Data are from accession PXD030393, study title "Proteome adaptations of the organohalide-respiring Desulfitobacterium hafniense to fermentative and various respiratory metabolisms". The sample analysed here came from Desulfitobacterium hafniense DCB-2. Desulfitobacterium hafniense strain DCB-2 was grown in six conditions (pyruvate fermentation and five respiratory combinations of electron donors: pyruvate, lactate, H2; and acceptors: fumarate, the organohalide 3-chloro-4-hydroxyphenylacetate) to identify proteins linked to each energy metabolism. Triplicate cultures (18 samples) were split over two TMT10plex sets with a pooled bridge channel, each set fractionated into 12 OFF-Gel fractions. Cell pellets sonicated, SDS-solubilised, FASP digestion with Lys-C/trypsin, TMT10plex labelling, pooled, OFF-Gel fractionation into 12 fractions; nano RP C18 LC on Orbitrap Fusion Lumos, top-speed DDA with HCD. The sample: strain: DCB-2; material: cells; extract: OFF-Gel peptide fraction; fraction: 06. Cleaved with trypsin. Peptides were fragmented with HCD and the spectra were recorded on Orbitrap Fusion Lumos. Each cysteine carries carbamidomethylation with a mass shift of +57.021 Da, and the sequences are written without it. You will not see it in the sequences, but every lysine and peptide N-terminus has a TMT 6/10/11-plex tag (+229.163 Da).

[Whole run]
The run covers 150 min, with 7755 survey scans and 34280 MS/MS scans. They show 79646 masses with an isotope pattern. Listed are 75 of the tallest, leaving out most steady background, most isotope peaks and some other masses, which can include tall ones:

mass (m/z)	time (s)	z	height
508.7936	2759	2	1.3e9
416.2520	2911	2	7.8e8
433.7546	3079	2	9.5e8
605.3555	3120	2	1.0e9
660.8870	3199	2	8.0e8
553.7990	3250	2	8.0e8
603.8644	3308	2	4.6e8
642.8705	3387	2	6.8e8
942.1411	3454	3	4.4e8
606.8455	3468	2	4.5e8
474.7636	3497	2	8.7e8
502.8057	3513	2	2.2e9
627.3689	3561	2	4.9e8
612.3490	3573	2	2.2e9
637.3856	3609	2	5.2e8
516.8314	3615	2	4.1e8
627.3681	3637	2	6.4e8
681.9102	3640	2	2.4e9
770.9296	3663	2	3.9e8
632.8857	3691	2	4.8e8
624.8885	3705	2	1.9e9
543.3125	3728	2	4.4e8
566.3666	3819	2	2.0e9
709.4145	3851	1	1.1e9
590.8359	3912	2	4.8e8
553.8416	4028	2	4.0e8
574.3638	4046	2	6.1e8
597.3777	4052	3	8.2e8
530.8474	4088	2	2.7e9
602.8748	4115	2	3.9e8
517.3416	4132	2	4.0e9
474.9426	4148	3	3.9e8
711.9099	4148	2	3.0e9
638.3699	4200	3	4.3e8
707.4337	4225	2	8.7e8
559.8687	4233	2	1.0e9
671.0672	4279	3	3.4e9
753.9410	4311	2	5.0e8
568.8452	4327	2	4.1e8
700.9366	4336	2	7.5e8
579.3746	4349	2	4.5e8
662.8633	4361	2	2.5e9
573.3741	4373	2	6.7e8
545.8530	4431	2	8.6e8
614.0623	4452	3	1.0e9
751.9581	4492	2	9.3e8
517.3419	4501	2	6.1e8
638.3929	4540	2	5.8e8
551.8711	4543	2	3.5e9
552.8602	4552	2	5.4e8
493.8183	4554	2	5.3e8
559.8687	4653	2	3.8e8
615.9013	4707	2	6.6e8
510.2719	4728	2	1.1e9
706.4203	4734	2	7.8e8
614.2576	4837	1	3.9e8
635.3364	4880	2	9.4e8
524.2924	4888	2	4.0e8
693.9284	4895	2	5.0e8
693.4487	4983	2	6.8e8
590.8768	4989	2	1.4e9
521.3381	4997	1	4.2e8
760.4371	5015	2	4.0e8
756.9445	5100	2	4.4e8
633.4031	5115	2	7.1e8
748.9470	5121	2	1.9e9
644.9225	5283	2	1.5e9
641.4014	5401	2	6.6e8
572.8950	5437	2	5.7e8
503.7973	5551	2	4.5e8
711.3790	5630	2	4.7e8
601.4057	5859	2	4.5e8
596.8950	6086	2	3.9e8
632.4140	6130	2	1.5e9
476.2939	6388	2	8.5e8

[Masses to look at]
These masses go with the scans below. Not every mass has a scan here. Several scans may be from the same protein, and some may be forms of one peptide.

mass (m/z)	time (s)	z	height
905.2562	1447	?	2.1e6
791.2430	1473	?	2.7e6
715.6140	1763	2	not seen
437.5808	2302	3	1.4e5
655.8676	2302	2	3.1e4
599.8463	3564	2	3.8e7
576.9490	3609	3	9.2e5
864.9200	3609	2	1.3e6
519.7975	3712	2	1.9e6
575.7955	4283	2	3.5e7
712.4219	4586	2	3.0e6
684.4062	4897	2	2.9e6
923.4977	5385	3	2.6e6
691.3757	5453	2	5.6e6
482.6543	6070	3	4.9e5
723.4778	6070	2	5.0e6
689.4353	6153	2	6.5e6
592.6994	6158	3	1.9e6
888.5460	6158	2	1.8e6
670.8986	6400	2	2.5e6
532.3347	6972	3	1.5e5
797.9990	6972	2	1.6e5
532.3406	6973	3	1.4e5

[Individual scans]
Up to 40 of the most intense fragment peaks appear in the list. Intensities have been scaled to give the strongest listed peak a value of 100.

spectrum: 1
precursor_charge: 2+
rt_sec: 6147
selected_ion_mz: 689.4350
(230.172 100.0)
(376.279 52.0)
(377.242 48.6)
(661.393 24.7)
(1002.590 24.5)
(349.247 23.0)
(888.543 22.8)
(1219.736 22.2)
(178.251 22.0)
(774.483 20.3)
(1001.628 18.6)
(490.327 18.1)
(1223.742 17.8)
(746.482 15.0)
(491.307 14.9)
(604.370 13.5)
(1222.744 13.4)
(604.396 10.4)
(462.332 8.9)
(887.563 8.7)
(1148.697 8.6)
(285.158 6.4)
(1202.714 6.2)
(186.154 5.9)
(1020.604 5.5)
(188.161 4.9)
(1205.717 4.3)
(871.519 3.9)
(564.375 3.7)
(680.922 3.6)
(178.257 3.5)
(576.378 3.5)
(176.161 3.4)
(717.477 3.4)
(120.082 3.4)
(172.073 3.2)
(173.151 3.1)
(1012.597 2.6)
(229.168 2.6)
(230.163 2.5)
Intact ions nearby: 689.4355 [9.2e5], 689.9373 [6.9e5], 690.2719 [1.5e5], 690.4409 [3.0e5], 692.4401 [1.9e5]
Putative peptide: FINGILDK 99%
Protein: Transcription antitermination protein NusB (nusB, B8FQ61)
Peak labels: 230.172 intact tag | 376.279 y1 | 377.242 b1 | 661.393 b4 | 1002.590 b7 | 349.247 a1 | 888.543 y6 | 774.483 b5 | 1001.628 y7 | 490.327 b2 | 746.482 a5 | 491.307 y2 | 604.370 b3 | 604.396 y3 | 462.332 a2 | 887.563 b6 | 285.158 internal-ING | 871.519 y6-17 | 680.922 prec-17^2 | 576.378 a3 | 717.477 y4 | 120.082 immonium F | 172.073 internal-NG

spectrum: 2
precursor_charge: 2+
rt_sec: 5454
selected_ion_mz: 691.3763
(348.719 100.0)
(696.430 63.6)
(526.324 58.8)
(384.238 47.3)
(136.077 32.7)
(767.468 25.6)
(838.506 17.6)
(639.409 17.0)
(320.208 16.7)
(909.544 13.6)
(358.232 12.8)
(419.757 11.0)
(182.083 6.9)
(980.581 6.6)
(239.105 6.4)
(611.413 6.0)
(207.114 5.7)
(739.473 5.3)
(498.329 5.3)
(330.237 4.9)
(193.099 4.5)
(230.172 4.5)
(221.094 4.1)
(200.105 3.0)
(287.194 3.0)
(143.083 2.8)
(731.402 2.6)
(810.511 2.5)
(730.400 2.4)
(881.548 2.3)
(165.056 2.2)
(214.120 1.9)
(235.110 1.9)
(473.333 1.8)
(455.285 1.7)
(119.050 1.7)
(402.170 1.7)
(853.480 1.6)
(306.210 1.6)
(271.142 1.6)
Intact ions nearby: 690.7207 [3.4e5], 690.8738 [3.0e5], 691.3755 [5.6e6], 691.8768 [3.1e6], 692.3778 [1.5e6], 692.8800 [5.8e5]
Putative peptide: GAPAIGAAAAYGY 99%
Protein: Methylthioribose-1-phosphate isomerase (mtnA, B8FRM1)
Peak labels: 696.430 b6 | 526.324 b4 | 136.077 immonium Y | 767.468 b7 | 838.506 b8 | 639.409 b5 | 909.544 b9 | 358.232 b2 | 182.083 y1 | 980.581 b10 | 239.105 y2 | 611.413 a5 | 207.114 internal-AY-28 | 739.473 a7 | 498.329 a4 | 330.237 a2 | 230.172 intact tag | 221.094 y2-18 | 200.105 internal-GAA | 287.194 b1 | 143.083 internal-AA | 810.511 a8 | 881.548 a9 | 214.120 internal-AAA | 235.110 internal-AY | 455.285 b3 | 402.170 y3 | 271.142 internal-GAAA

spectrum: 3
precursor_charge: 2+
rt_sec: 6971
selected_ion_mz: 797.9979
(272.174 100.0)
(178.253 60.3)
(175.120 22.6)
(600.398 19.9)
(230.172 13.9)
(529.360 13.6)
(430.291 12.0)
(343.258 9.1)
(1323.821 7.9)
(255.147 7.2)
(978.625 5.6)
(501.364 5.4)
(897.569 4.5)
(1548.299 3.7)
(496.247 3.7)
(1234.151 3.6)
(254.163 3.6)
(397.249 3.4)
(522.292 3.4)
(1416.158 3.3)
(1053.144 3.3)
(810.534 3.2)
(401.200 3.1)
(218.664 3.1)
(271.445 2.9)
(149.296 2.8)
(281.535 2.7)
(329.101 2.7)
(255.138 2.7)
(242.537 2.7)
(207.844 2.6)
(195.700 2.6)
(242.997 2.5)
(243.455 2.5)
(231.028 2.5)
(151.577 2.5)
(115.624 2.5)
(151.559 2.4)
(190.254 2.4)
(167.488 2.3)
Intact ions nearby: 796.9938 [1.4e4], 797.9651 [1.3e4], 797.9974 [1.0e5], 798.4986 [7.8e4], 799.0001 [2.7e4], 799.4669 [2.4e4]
Putative peptide: LSVAPLSVLVDPR 99%
Protein: Cobalamin synthesis protein P47K (Dhaf_1916, B8FR41)
Peak labels: 272.174 y2 | 175.120 y1 | 600.398 b4 | 230.172 intact tag | 529.360 b3 | 430.291 b2 | 343.258 b1 | 1323.821 b11 | 255.147 y2-17 | 978.625 b8-18 | 501.364 a3 | 897.569 b7 | 254.163 y2-18 | 397.249 internal-PLSV | 810.534 b6

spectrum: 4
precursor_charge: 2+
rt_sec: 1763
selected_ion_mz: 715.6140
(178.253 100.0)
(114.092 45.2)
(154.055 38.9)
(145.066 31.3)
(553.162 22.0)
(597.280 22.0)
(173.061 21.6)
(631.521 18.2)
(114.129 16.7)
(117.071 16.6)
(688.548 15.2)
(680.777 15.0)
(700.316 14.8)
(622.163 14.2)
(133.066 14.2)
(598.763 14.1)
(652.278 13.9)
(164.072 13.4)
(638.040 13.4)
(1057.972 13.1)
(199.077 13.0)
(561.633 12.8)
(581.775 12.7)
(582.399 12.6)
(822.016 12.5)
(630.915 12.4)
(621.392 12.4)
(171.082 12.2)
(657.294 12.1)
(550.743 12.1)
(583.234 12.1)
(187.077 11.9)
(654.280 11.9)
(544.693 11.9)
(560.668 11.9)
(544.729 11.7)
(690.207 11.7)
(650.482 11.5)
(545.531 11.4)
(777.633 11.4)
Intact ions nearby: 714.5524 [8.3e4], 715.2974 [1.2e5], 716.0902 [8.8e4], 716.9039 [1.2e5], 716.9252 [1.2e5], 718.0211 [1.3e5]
Putative peptide: not identified

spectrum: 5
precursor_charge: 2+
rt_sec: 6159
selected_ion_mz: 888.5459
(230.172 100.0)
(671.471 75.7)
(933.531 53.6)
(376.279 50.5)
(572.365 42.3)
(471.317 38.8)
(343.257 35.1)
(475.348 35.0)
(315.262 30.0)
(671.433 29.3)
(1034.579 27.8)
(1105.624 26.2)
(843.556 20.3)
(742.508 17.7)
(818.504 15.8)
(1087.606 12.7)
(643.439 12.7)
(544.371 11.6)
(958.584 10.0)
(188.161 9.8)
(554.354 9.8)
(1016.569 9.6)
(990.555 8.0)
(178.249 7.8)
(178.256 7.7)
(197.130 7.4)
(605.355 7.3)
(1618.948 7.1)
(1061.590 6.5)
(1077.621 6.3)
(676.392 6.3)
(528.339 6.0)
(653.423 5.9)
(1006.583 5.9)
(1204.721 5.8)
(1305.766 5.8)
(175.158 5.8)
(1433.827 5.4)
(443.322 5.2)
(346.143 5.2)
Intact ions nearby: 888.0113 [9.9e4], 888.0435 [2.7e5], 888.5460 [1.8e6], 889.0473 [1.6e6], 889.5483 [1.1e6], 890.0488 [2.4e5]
Putative peptide: IQTVFDTAPVVK 99%
Protein: ABC transporter related (Dhaf_0341, B8G1N5)
Peak labels: 230.172 intact tag | 671.471 y4 | 933.531 b6 | 376.279 y1 | 572.365 b3 | 471.317 b2 | 343.257 b1 | 475.348 y2 | 315.262 a1 | 671.433 b4 | 1034.579 b7 | 1105.624 b8 | 843.556 y6 | 742.508 y5 | 818.504 b5 | 1087.606 b8-18 | 643.439 a4 | 544.371 a3 | 958.584 y7 | 554.354 b3-18 | 1016.569 b7-18 | 197.130 internal-PV | 1077.621 a8 | 653.423 b4-18 | 1006.583 a7 | 1204.721 y9 | 1305.766 y10 | 1433.827 y11 | 443.322 a2

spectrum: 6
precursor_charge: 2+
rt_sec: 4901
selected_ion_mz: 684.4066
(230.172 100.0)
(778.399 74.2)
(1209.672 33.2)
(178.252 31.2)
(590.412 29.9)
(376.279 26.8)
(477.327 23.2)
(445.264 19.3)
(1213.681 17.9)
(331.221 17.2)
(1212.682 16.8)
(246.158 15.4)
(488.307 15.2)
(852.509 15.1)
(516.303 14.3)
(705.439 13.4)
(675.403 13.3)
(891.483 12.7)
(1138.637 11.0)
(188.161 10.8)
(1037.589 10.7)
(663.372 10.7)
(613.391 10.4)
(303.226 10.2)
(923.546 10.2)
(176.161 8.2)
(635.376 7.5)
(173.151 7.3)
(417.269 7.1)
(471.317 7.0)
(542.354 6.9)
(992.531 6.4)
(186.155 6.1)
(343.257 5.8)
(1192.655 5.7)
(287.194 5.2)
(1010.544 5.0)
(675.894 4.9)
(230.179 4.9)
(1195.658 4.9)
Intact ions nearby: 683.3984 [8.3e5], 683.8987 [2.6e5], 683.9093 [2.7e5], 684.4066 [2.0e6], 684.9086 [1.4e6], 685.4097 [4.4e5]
Putative peptide: TNAFDITK 99%
Protein: Nudix hydrolase domain-containing protein (Dhaf_3823, B8FRS9)
Peak labels: 230.172 intact tag | 778.399 b5 | 590.412 y3 | 376.279 y1 | 477.327 y2 | 445.264 b2 | 331.221 b1 | 488.307 a3 | 852.509 y5 | 516.303 b3 | 705.439 y4 | 675.403 prec-18^2 | 891.483 b6 | 1037.589 y7 | 663.372 b4 | 303.226 a1 | 923.546 y6 | 635.376 a4 | 417.269 a2 | 992.531 b7 | 675.894 prec-17^2

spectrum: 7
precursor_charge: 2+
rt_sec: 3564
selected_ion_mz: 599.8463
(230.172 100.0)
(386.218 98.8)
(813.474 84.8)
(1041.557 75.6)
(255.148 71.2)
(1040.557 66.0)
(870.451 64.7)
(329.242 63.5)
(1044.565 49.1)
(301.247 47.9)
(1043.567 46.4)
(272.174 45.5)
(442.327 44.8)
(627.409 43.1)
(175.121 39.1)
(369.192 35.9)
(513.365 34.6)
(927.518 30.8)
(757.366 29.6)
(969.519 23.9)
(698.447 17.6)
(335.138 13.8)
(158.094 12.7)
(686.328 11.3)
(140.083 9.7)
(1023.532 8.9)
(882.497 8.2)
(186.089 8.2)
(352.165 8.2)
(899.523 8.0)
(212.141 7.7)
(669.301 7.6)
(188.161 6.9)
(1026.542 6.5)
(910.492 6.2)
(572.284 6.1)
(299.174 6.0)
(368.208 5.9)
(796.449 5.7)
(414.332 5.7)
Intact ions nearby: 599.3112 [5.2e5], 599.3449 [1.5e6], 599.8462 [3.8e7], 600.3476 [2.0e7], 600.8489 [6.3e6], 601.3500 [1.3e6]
Putative peptide: VLANADNPR 99%
Protein: Pyruvate, phosphate dikinase (Dhaf_4251, B8FUI7)
Peak labels: 230.172 intact tag | 386.218 y3 | 813.474 b6 | 255.148 y2-17 | 870.451 y8 | 329.242 b1 | 301.247 a1 | 272.174 y2 | 442.327 b2 | 627.409 b4 | 175.121 y1 | 369.192 y3-17 | 513.365 b3 | 927.518 b7 | 757.366 y7 | 698.447 b5 | 158.094 y1-17 | 686.328 y6 | 186.089 internal-AN | 899.523 a7 | 669.301 y6-17 | 910.492 b7-17 | 572.284 y5 | 299.174 internal-LAN | 368.208 y3-18 | 796.449 b6-17 | 414.332 a2

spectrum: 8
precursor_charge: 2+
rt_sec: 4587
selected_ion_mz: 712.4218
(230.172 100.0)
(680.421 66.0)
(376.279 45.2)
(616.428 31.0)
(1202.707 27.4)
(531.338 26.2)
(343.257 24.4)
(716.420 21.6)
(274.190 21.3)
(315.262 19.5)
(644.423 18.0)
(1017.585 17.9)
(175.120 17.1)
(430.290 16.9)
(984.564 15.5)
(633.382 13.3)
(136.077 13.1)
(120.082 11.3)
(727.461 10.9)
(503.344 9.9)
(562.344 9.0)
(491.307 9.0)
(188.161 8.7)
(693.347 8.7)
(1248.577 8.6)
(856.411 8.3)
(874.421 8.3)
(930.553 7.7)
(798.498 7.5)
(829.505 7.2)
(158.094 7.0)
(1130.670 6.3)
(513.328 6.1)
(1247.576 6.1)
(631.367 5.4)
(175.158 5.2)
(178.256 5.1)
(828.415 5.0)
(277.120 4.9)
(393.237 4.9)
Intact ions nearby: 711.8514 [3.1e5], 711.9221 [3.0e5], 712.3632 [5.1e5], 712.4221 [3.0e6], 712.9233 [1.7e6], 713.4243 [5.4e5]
Putative peptide: LSTIM(ox)AADK 99%
Protein: ABC transporter related (Dhaf_0341, B8G1N5)
Peak labels: 230.172 intact tag | 680.421 prec-64^2 | 376.279 y1 | 616.428 a4 | 531.338 b3 | 343.257 b1 | 716.420 y5-64 | 315.262 a1 | 644.423 b4 | 1017.585 y8-64 | 430.290 b2 | 984.564 b8-64 | 633.382 y4 | 727.461 b5-64 | 503.344 a3 | 562.344 y3 | 491.307 y2 | 930.553 y7-64 | 798.498 b6-64 | 829.505 y6-64 | 513.328 b3-18

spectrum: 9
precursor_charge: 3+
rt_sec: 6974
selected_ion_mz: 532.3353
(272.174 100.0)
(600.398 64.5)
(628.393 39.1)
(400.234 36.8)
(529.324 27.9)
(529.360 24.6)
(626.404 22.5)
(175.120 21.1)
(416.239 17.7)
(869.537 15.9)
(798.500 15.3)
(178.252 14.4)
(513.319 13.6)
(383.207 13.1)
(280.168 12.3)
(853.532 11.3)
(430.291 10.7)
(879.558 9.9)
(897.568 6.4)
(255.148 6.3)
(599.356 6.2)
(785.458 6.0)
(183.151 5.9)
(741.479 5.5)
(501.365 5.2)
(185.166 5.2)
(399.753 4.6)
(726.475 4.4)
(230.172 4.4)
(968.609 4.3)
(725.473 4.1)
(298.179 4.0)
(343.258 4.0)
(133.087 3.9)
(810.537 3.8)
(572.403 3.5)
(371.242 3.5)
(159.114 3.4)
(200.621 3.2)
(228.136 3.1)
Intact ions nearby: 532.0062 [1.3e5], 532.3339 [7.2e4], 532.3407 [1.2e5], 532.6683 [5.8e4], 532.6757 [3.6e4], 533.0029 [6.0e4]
The same neutral mass as scan 3, at another charge and at about the same time. The peaks in common include that scan's b1, b2, b3, b4, b6, b7, y1 and y2.
Putative peptide: LSVAPLSVLVDPR 99%
Protein: Cobalamin synthesis protein P47K (Dhaf_1916, B8FR41)
Peak labels: 272.174 y2 | 600.398 b4 | 529.360 b3 | 175.120 y1 | 280.168 internal-PLS-18 | 430.291 b2 | 879.558 b7-18 | 897.568 b7 | 255.148 y2-17 | 599.356 y5 | 785.458 y7 | 501.365 a3 | 230.172 intact tag | 298.179 internal-PLS | 343.258 b1 | 810.537 b6 | 572.403 a4
Likely co-fragmented peptide: ADLVIGAVLIPGAR [z=3] - 400.234 y4 | 416.239 b2 | 513.319 y5 | 529.324 b3 | 626.404 y6 | 628.393 b4 | 725.473 y7 | 741.479 b5 | 798.500 b6 | 853.532 y9 | 869.537 b7 | 968.609 b8

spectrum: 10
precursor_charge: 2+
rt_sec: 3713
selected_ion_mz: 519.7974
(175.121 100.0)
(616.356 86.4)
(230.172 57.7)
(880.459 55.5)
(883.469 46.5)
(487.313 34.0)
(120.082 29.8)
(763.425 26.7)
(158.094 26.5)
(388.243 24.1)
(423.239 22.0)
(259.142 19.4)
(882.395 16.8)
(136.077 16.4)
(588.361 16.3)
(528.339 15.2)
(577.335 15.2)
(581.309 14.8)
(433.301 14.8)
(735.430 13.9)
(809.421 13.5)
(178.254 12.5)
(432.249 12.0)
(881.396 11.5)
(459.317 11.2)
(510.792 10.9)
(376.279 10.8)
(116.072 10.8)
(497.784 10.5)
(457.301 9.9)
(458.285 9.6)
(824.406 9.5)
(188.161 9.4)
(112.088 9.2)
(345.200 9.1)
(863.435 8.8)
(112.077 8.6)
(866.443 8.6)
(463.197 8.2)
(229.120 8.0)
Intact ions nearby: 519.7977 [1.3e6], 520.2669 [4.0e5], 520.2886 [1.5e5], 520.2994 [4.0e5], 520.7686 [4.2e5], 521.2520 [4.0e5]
Putative peptide: GTVEFTR 95%
Protein: Nudix hydrolase domain-containing protein (Dhaf_3823, B8FRS9)
Peak labels: 175.121 y1 | 616.356 b4 | 230.172 intact tag | 487.313 b3 | 120.082 immonium F | 763.425 b5 | 158.094 y1-17 | 388.243 b2 | 423.239 y3 | 259.142 y2-17 | 588.361 a4 | 735.430 a5 | 459.317 a3 | 510.792 prec-18^2 | 112.088 immonium R-17 | 229.120 internal-VE

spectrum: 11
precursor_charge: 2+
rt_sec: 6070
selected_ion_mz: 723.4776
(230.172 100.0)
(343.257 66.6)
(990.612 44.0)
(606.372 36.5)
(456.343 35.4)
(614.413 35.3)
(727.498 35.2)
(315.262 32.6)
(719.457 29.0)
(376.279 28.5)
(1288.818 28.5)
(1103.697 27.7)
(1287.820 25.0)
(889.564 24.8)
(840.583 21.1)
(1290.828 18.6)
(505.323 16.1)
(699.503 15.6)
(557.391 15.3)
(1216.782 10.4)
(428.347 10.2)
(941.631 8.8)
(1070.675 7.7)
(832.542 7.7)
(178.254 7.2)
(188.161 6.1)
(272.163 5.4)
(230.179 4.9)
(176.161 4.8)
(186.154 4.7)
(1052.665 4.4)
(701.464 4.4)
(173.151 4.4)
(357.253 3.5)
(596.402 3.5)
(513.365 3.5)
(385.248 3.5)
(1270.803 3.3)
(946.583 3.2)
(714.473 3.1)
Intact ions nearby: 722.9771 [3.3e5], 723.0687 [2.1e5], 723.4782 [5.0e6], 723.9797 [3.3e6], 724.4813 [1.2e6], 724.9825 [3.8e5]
Putative peptide: LITGIITEK 99%
Protein: Methylthioribose-1-phosphate isomerase (mtnA, B8FRM1)
Peak labels: 230.172 intact tag | 343.257 b1 | 990.612 y7 | 606.372 y3 | 456.343 b2 | 614.413 b4 | 727.498 b5 | 315.262 a1 | 719.457 y4 | 376.279 y1 | 1103.697 y8 | 889.564 y6 | 840.583 b6 | 505.323 y2 | 699.503 a5 | 557.391 b3 | 428.347 a2 | 941.631 b7 | 1070.675 b8 | 832.542 y5 | 272.163 internal-ITG | 1052.665 b8-18 | 596.402 b4-18 | 385.248 internal-ITGI | 714.473 prec-18^2

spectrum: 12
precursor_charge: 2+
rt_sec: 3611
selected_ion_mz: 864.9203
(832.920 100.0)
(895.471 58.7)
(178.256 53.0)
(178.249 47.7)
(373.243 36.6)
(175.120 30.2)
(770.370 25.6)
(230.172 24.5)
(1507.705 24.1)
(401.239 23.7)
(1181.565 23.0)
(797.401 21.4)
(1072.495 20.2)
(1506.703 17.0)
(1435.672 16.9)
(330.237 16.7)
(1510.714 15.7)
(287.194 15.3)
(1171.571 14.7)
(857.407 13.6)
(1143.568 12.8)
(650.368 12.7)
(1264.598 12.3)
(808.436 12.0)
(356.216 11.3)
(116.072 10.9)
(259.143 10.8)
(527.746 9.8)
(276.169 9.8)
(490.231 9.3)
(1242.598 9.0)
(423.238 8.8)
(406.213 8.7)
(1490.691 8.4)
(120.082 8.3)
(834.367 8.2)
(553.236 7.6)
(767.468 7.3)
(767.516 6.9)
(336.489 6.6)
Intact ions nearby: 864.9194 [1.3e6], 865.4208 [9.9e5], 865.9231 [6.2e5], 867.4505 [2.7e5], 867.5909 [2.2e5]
Putative peptide: GNM(ox)GNDSGTGVAFTR 99%
Protein: Pyruvate, phosphate dikinase (Dhaf_4251, B8FUI7)
Peak labels: 832.920 prec-64^2 | 895.471 y9 | 373.243 a2 | 175.120 y1 | 770.370 b6-64 | 230.172 intact tag | 401.239 b2 | 1181.565 y12 | 1072.495 b10-64 | 287.194 b1 | 1171.571 b11-64 | 857.407 b7-64 | 650.368 y6 | 1264.598 y13-64 | 808.436 y8 | 259.143 y2-17 | 276.169 y2 | 1242.598 b12-64 | 423.238 y3 | 406.213 y3-17 | 120.082 immonium F | 834.367 b6

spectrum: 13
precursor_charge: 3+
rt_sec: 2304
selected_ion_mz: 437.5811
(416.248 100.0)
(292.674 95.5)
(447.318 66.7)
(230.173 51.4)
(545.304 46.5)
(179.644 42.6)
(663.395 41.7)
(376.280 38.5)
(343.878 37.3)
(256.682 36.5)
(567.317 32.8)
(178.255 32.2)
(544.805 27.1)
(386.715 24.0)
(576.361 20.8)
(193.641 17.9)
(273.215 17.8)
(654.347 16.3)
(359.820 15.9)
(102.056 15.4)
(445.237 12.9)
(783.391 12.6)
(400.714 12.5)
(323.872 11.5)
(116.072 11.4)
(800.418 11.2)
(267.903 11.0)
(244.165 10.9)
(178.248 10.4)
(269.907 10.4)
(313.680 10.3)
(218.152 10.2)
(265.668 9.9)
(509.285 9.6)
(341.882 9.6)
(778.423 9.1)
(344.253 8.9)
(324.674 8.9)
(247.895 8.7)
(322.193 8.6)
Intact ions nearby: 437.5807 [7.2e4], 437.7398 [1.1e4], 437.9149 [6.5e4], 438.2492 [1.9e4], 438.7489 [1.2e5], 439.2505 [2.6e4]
Putative peptide: RM(ox)DSEAK 99%
Protein: Pyruvate, phosphate dikinase (Dhaf_4251, B8FUI7)
Peak labels: 416.248 prec-64^3 | 447.318 y2 | 230.173 intact tag | 663.395 y4 | 376.280 y1 | 576.361 y3 | 193.641 b1^2 | 102.056 immonium E | 800.418 b5-64 | 778.423 y5 | 324.674 b3^2

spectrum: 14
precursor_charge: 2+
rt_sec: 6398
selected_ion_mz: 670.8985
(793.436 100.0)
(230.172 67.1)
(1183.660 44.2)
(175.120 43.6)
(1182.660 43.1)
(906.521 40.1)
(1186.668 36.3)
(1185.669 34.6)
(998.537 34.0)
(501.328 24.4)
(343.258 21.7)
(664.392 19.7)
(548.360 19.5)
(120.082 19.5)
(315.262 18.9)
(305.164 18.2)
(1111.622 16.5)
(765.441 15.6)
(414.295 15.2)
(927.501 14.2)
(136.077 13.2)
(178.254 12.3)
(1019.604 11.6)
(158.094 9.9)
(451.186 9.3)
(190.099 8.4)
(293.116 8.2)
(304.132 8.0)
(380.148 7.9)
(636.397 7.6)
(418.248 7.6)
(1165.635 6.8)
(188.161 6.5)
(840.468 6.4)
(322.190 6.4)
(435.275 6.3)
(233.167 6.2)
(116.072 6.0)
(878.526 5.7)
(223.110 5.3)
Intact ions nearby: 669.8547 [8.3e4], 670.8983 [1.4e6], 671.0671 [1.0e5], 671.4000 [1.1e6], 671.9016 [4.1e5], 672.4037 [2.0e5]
Putative peptide: LASYEILFR 99%
Protein: Transcription antitermination protein NusB (nusB, B8FQ61)
Peak labels: 793.436 b5 | 230.172 intact tag | 175.120 y1 | 906.521 b6 | 998.537 y8 | 501.328 b3 | 343.258 b1 | 664.392 b4 | 548.360 y4 | 120.082 immonium F | 315.262 a1 | 305.164 y2-17 | 765.441 a5 | 414.295 b2 | 927.501 y7 | 136.077 immonium Y | 1019.604 b7 | 158.094 y1-17 | 451.186 internal-ASYE | 293.116 internal-YE | 380.148 internal-SYE | 636.397 a4 | 418.248 y3-17 | 840.468 y6 | 322.190 y2 | 435.275 y3 | 878.526 a6

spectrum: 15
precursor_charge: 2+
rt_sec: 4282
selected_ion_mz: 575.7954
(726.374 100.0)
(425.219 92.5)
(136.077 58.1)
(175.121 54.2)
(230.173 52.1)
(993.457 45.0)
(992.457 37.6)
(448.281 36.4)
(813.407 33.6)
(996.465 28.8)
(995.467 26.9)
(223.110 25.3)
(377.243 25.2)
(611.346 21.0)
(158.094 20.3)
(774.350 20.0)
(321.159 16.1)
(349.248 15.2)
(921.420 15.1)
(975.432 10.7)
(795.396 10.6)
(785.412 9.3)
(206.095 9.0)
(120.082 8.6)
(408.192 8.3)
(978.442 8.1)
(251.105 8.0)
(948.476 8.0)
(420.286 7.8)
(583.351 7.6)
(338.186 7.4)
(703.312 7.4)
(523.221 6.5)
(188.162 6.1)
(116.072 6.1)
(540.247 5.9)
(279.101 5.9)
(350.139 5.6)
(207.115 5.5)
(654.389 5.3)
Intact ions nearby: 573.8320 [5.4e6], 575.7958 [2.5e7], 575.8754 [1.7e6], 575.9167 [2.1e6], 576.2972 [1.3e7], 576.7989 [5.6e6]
Putative peptide: FAYDSYR 99%
Protein: Pyruvate, phosphate dikinase (Dhaf_4251, B8FUI7)
Peak labels: 726.374 b4 | 425.219 y3 | 136.077 immonium Y | 175.121 y1 | 230.173 intact tag | 448.281 b2 | 813.407 b5 | 223.110 internal-SY-28 | 377.243 b1 | 611.346 b3 | 158.094 y1-17 | 774.350 y6 | 321.159 y2-17 | 349.248 a1 | 795.396 b5-18 | 785.412 a5 | 120.082 immonium F | 408.192 y3-17 | 251.105 internal-SY | 420.286 a2 | 583.351 a3 | 338.186 y2 | 703.312 y5 | 523.221 y4-17 | 540.247 y4 | 279.101 internal-YD | 350.139 internal-AYD

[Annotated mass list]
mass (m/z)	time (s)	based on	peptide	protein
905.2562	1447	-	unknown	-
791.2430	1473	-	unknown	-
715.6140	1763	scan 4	unknown	-
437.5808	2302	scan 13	RM(ox)DSEAK	Pyruvate, phosphate dikinase (B8FUI7)
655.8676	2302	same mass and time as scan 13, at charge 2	RM(ox)DSEAK	Pyruvate, phosphate dikinase (B8FUI7)
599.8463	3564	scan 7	VLANADNPR	Pyruvate, phosphate dikinase (B8FUI7)
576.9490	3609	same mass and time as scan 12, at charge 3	GNM(ox)GNDSGTGVAFTR	Pyruvate, phosphate dikinase (B8FUI7)
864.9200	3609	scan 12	GNM(ox)GNDSGTGVAFTR	Pyruvate, phosphate dikinase (B8FUI7)
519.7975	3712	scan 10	GTVEFTR	Nudix hydrolase domain-containing protein (B8FRS9)
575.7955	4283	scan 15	FAYDSYR	Pyruvate, phosphate dikinase (B8FUI7)
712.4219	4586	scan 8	LSTIM(ox)AADK	ABC transporter related (B8G1N5)
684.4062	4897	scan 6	TNAFDITK	Nudix hydrolase domain-containing protein (B8FRS9)
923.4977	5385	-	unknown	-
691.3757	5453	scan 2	GAPAIGAAAAYGY	mtnA
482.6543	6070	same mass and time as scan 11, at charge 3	LITGIITEK	mtnA
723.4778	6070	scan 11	LITGIITEK	mtnA
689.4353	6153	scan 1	FINGILDK	nusB
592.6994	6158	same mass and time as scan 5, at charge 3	IQTVFDTAPVVK	ABC transporter related (B8G1N5)
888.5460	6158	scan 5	IQTVFDTAPVVK	ABC transporter related (B8G1N5)
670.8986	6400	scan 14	LASYEILFR	nusB
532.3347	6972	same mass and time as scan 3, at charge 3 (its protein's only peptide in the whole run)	LSVAPLSVLVDPR	Cobalamin synthesis protein P47K (B8FR41) (rests on one peptide)
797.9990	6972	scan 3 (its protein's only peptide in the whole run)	LSVAPLSVLVDPR	Cobalamin synthesis protein P47K (B8FR41) (rests on one peptide)
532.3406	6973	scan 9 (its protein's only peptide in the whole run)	LSVAPLSVLVDPR	Cobalamin synthesis protein P47K (B8FR41) (rests on one peptide)

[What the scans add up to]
- Scans 1 and 14: 2 peptides of Transcription antitermination protein NusB (nusB, B8FQ61). These scans cover residues 87-95 and 122-129 of its 148 residues.
- Scans 2 and 11: 2 peptides of Methylthioribose-1-phosphate isomerase (mtnA, B8FRM1). These scans cover residues 45-57 and 319-327 of its 345 residues.
- Scans 5 and 8: 2 peptides of ABC transporter related (Dhaf_0341, B8G1N5). These scans cover residues 321-332 and 543-551 of its 592 residues.
- Scans 6 and 10: 2 peptides of Nudix hydrolase domain-containing protein (Dhaf_3823, B8FRS9). These scans cover residues 88-95 and 108-114 of its 479 residues.
- Scans 7, 12, 13 and 15: 4 peptides of Pyruvate, phosphate dikinase (Dhaf_4251, B8FUI7). These scans cover residues 129-135, 245-259, 380-386 and 534-542 of its 882 residues.